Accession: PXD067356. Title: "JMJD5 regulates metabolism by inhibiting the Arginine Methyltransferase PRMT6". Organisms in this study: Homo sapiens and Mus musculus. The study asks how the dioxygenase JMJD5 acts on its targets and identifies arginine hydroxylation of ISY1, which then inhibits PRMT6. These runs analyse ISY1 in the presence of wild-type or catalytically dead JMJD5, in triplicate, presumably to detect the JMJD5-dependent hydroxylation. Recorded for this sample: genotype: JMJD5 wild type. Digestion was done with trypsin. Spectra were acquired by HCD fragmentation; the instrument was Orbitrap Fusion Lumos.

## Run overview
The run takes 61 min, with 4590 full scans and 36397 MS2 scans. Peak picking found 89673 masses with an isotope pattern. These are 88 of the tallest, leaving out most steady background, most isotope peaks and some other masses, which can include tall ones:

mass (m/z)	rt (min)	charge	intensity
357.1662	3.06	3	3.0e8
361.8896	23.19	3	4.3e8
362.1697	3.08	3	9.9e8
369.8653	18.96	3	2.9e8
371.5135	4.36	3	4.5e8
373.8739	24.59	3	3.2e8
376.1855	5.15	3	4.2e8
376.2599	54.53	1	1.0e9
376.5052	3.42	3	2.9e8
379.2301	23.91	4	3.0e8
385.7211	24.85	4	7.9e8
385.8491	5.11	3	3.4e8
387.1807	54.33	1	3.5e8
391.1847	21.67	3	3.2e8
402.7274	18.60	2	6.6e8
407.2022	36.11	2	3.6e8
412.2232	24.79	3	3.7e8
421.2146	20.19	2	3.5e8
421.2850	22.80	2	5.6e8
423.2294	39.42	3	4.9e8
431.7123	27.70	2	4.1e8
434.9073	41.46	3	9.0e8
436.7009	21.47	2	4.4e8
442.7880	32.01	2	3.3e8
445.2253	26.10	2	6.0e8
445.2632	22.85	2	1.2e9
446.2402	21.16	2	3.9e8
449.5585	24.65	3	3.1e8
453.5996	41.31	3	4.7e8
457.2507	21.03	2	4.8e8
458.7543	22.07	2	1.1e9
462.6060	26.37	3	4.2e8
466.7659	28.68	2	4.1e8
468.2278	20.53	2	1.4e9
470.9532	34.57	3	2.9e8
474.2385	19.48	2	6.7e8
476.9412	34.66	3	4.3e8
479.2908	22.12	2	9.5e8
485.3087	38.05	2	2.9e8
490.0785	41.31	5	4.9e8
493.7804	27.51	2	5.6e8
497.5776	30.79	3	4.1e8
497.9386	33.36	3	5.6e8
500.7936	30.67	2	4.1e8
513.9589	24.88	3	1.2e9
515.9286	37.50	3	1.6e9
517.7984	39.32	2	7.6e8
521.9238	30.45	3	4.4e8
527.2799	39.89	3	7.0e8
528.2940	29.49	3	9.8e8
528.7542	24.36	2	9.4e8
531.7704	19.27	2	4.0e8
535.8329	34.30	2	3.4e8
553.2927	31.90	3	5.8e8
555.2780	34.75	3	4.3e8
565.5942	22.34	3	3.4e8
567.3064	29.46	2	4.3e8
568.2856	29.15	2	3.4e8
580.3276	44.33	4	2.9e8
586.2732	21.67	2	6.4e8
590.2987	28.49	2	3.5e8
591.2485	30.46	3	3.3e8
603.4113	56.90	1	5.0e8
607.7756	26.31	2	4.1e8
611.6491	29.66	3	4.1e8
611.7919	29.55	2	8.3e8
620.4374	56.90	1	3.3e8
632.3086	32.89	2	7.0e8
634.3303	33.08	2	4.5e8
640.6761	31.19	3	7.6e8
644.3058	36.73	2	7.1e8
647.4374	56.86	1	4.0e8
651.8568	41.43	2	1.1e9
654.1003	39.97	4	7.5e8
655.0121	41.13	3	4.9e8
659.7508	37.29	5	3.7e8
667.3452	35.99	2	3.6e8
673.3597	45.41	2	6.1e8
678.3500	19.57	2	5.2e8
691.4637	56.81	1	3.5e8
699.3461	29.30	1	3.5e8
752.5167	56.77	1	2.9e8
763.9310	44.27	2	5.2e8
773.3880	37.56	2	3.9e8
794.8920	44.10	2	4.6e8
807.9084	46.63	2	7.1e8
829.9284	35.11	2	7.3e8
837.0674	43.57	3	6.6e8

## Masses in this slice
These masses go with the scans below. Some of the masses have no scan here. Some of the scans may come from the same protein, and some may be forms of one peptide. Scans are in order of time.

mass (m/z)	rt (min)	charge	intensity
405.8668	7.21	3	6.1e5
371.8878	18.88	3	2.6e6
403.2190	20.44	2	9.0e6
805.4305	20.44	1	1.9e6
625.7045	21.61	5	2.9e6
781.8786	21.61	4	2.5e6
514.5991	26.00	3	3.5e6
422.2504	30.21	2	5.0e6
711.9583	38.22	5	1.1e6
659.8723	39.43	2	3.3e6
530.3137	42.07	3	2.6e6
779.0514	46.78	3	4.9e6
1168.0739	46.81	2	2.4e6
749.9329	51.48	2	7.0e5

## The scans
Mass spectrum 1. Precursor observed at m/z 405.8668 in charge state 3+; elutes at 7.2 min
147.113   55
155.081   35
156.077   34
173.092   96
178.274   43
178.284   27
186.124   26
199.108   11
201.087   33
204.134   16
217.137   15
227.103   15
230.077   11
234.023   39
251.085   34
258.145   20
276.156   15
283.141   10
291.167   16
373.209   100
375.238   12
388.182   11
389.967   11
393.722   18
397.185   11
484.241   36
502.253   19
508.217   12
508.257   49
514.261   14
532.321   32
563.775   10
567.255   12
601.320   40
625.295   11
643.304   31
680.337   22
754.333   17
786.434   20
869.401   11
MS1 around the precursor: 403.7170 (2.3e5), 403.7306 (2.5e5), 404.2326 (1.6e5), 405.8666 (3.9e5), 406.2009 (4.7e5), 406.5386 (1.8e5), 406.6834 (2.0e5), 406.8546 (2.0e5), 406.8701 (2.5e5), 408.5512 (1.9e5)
Identified fragments: 147.113 y1+; 173.092 a2+; 186.124 GK internal; 199.108 EP-CO internal; 201.087 b2+; 227.103 EP internal; 230.077 GGD internal; 258.145 y2-H2O+; 276.156 y2+; 373.209 y3+; 393.722 y7++; 484.241 y4-H2O+; 502.253 y4+; 508.257 y10++; 563.775 y11-H2O++; 601.320 y5+; 786.434 y7+
Rank 1: AEGGDGKVEPEK
Match probability: 99%

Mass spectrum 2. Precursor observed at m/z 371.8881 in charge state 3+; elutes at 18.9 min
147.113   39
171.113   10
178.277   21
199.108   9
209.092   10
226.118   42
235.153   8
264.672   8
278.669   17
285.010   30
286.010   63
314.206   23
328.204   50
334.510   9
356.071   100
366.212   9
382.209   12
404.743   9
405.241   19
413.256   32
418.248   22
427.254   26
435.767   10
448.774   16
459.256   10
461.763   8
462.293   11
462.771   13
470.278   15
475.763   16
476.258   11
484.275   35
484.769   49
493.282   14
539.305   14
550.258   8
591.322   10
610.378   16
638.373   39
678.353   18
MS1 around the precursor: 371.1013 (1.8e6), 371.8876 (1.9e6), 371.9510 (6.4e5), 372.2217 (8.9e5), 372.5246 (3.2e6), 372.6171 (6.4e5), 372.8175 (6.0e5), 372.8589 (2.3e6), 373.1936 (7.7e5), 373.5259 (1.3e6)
Identified fragments: 147.113 y1+; 235.153 b3++; 278.669 b4++; 328.204 b5++; 366.212 precursor-NH3+++; 418.248 b7-H2O++; 427.254 b7++; 459.256 y4+; 475.763 b8-NH3++; 484.275 b8++; 539.305 b4-NH3+; 638.373 b5-NH3+
Rank 1: (carb)-RLRSVPTNK
Match probability: 80%
Runners-up: another sequence or form (20%)

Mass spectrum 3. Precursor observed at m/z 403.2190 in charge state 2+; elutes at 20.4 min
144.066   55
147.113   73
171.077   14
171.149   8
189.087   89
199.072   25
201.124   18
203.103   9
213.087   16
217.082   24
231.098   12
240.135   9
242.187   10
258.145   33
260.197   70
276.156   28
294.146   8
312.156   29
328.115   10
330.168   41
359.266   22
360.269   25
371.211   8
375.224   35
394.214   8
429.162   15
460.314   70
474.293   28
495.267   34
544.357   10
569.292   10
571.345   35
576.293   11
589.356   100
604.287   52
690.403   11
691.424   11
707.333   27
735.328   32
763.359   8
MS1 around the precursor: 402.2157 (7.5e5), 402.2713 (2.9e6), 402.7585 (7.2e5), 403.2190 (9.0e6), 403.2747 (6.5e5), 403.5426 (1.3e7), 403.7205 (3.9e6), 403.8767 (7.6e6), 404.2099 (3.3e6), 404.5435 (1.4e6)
Identified fragments: 147.113 y1+; 189.087 a2+; 199.072 b2-H2O+; 201.124 TV internal; 203.103 TE-CO internal; 213.087 TE-H2O internal; 217.082 b2+; 231.098 TE internal; 242.187 y2-H2O+; 260.197 y2+; 312.156 ETV-H2O internal; 328.115 b3-H2O+; 330.168 ETV internal; 359.266 y3+; 394.214 precursor-H2O++; 429.162 b4-H2O+; 460.314 y4+; 571.345 y5-H2O+; 589.356 y5+; 690.403 y6+
Rank 1: DTETVLK
Match probability: 99%
Apparently also in the isolation window: AMRSTGMVVEK, charge 3, m/z 403.54; its peaks: 276.156 y2+; 375.224 y3+; 474.293 y4+; 604.287 b6+; 735.328 b7+

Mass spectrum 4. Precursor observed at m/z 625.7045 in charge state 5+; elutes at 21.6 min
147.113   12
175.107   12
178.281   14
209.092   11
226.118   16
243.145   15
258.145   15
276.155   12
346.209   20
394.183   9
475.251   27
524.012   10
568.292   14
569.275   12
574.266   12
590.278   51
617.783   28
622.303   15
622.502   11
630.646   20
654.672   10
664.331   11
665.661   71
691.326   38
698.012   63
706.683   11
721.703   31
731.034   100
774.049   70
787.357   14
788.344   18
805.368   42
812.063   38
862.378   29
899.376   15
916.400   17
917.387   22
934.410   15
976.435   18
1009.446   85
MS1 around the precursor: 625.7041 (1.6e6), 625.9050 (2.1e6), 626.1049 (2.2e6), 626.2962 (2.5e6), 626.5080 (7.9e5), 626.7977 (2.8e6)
Identified fragments: 147.113 y1+; 175.107 a2+; 258.145 y2-NH3+; 346.209 y3+; 394.183 y7-H2O++; 475.251 y4+; 568.292 b15+++; 590.278 y5+; 622.303 precursor-NH3^5; 622.502 precursor-NH3^5 isotope; 665.661 b17+++; 691.326 y6+; 698.012 b18+++; 731.034 b19+++; 774.049 b20+++; 787.357 y7-H2O+; 788.344 y7-NH3+; 805.368 y7+; 812.063 b21+++; 916.400 y8-H2O+; 917.387 y8-NH3+; 934.410 y8+
Rank 1: TTGYSDRPTARRKPDYEPVENTDEAQK
Match probability: 90%

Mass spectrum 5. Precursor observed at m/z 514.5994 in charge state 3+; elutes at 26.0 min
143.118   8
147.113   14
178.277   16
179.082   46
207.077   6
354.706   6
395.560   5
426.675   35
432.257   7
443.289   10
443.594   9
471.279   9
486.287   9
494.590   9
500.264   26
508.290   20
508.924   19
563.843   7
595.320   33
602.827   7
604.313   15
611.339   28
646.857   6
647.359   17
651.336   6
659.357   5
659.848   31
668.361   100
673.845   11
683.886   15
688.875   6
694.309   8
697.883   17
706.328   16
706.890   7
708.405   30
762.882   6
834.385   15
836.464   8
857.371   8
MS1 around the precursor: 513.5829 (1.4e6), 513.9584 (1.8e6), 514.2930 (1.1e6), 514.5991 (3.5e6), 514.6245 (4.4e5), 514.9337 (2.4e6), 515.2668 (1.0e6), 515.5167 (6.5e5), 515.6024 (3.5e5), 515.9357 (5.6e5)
Identified fragments: 147.113 y1+; 179.082 a1+; 207.077 b1+; 354.706 y5++; 432.257 y3+; 508.924 precursor-NH3+++; 595.320 y4+; 602.827 y10-NH3++; 611.339 y10++; 659.357 y11-H2O++; 659.848 y11-NH3++; 668.361 y11++; 706.328 b6+; 708.405 y5+; 834.385 b7+; 836.464 y6+
Rank 1: (carb)-YNSRAAQLYREK
Match probability: 90%

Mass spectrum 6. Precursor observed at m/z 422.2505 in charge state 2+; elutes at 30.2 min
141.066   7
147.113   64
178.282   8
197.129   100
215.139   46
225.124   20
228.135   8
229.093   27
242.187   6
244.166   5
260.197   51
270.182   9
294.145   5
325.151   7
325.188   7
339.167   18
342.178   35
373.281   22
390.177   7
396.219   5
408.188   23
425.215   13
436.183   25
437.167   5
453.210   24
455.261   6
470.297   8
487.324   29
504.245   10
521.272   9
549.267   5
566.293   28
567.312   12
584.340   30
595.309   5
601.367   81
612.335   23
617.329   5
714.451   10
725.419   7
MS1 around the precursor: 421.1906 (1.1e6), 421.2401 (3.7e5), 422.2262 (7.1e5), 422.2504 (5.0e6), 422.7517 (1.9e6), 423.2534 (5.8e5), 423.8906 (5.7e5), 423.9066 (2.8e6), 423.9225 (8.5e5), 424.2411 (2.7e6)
Identified fragments: 147.113 y1+; 215.139 a2+; 225.124 b2-H2O+; 228.135 IN internal; 229.093 NN internal; 242.187 y2-H2O+; 244.166 y4++; 260.197 y2+; 339.167 b3-H2O+; 342.178 INN internal; 373.281 y3+; 453.210 b4-H2O+; 455.261 INNI internal; 470.297 y4-NH3+; 487.324 y4+; 566.293 b5-H2O+; 584.340 y5-NH3+; 601.367 y5+; 714.451 y6+
Rank 1: EINNIIK
Match probability: 45%
Runners-up: EINNLLK (45%); ELNNLLK (5%)

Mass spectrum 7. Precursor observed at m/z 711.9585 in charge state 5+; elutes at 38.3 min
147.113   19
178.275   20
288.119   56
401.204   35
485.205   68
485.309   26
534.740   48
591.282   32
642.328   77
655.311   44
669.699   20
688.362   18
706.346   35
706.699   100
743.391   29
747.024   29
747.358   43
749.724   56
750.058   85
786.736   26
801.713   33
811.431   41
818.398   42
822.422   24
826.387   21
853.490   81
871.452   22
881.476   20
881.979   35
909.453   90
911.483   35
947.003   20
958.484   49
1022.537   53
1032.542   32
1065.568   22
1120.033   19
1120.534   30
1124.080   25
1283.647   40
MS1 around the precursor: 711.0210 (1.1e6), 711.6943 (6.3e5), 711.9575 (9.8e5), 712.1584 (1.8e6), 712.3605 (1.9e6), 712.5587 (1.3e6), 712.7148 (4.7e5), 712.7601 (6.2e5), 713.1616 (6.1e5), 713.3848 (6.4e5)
Identified fragments: 147.113 y1+; 485.205 b8++; 534.740 b9++; 591.282 b10++; 655.311 b11++; 749.724 y21+++; 750.058 y21+++ isotope; 1124.080 y21++
Rank 1: REDQSSHEVLQPLLSSSEGRPFRLGTGANMEK
Match probability: 60%
Runners-up: another sequence or form (40%)
Apparently also in the isolation window: APSRQISLPDLSQEEPQLK, charge 3, m/z 712.71; its peaks: 485.309 y4+; 743.391 y6+; 853.490 b8+; 871.452 y7+; 958.484 y8+; 1065.568 b10+; 1283.647 y11+

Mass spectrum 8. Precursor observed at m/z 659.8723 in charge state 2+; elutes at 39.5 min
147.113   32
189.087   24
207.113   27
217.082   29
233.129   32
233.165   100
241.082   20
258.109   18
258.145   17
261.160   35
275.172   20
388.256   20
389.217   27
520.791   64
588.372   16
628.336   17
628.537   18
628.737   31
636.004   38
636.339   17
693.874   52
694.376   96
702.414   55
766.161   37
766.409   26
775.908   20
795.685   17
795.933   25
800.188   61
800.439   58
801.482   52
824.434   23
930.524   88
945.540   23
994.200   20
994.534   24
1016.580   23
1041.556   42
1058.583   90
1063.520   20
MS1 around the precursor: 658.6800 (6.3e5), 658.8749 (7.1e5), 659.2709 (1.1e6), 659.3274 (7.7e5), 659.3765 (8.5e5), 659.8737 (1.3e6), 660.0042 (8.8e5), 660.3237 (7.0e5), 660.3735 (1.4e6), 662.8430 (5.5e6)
Identified fragments: 147.113 y1+; 233.165 a2+; 258.109 QE internal; 258.145 y2-NH3+; 261.160 b2+; 275.172 y2+; 388.256 y3+; 389.217 b3+; 520.791 y9-H2O++; 588.372 y5+; 702.414 y6+; 801.482 y7+; 930.524 y8+; 1041.556 y9-NH3+; 1058.583 y9+
Rank 1: FLQEVNSLIQK
Match probability: 99%

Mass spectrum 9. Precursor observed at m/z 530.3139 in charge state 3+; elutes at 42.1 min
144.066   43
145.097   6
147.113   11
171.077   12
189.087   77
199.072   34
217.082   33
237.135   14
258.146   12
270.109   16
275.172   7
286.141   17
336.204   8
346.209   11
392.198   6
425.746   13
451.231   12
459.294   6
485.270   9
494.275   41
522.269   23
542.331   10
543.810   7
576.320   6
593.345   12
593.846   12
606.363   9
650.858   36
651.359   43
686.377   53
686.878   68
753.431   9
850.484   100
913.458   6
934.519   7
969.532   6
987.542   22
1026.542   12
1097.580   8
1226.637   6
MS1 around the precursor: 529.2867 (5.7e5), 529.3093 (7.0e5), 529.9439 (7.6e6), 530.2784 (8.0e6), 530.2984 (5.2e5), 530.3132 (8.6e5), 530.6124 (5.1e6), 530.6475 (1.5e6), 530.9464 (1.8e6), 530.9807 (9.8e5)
Identified fragments: 147.113 y1+; 542.331 y5+; 753.431 b7-H2O+; 934.519 b8+
Rank 1: VLSRALMYIPQLGK
Match probability: 60%
Runners-up: another sequence or form (40%)
Apparently also in the isolation window: DTADVVHPFFLAQK, charge 3, m/z 529.94; its peaks: 217.082 b2+; 275.172 y2+; 346.209 y3+; 459.294 y4+; 606.363 y5+; 850.484 y7+; 987.542 y8+

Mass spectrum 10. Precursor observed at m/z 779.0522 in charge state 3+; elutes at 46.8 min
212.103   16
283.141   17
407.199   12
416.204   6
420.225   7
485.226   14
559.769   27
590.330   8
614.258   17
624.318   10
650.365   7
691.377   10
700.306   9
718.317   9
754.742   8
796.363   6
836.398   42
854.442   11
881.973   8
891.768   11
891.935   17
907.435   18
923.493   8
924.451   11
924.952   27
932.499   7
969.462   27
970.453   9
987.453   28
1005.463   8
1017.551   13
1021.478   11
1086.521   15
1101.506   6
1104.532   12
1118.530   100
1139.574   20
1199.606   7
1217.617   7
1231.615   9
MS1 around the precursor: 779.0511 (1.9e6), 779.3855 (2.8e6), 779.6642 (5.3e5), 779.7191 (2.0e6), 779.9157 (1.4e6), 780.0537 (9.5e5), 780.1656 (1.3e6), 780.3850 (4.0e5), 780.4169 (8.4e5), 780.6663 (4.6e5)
Identified fragments: 212.103 PN internal; 283.141 PNA internal; 559.769 y10++; 614.258 b6-NH3+; 624.318 y5+; 700.306 b7-H2O+; 718.317 b7+; 836.398 y7+; 907.435 y8+; 987.453 b10-H2O+; 1005.463 b10+; 1021.478 y9+; 1086.521 b11-H2O+; 1101.506 y10-NH3+; 1104.532 b11+; 1118.530 y10+; 1199.606 b12-H2O+; 1217.617 b12+; 1231.615 y11+
Rank 1: QPAGNYSLSSVLPNAPDMAQFK
Match probability: 90%

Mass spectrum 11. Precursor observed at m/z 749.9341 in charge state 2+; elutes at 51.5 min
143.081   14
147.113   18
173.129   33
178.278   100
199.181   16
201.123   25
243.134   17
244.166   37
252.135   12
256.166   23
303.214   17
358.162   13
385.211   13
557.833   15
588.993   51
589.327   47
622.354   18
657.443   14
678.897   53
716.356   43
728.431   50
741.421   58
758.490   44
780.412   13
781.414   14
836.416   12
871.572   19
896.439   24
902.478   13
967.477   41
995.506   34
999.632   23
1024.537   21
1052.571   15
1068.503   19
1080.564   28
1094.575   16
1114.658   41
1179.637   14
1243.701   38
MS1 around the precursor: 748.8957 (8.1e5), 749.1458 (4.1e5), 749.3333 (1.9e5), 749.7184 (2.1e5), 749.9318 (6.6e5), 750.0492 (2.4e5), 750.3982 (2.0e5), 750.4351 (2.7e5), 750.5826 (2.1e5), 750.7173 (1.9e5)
Identified fragments: 143.081 b1+; 147.113 y1+; 256.166 b2+; 303.214 y2+; 358.162 LED internal; 385.211 b3+; 557.833 y9++; 622.354 y10++; 657.443 y5+; 678.897 y11++; 741.421 precursor-NH3++; 758.490 y6+; 871.572 y7+; 999.632 y8+; 1114.658 y9+; 1179.637 b10-NH3+; 1243.701 y10+
Rank 1: (carb)-VLEDQLTQILRK
Match probability: 85%
Runners-up: another sequence or form (15%)

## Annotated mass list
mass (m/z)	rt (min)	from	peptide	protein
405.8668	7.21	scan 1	AEGGDGKVEPEK	HECTD4
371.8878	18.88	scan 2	(carb)-RLRSVPTNK (uncertain)	ARFGAP3, if the peptide is right
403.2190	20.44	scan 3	DTETVLK	ARFGAP3
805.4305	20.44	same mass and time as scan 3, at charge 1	DTETVLK	ARFGAP3
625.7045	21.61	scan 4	TTGYSDRPTARRKPDYEPVENTDEAQK	ARFGAP3
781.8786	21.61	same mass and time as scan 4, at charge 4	TTGYSDRPTARRKPDYEPVENTDEAQK	ARFGAP3
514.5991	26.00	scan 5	(carb)-YNSRAAQLYREK	ARFGAP3
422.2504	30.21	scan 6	EINNIIK (I or L uncertain)	HECTD4 (or a close relative)
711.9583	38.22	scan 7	REDQSSHEVLQPLLSSSEGRPFRLGTGANMEK (uncertain)	HECTD4, if the peptide is right
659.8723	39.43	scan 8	FLQEVNSLIQK	HECTD4
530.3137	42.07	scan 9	VLSRALMYIPQLGK (uncertain)	HECTD4, if the peptide is right
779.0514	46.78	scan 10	QPAGNYSLSSVLPNAPDMAQFK	ARFGAP3
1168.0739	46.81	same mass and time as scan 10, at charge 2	QPAGNYSLSSVLPNAPDMAQFK	ARFGAP3
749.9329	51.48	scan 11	(carb)-VLEDQLTQILRK	HECTD4

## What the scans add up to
- Scans 1, 6, 8 and 11: 4 peptides of Probable E3 ubiquitin-protein ligase HECTD4 (HECTD4, Q9Y4D8). These scans cover residues 354-360, 1027-1037, 3026-3037 and 3308-3319 of its 3996 residues. 1 of the peptides could also come from a close relative. Scans 7 and 9 may belong here too.
- Scans 3, 4, 5 and 10: 4 peptides of ADP-ribosylation factor GTPase-activating protein 3 (ARFGAP3, Q9NP61). These scans cover residues 105-116, 386-419 and 468-489 of its 516 residues. Scan 2 may belong here too.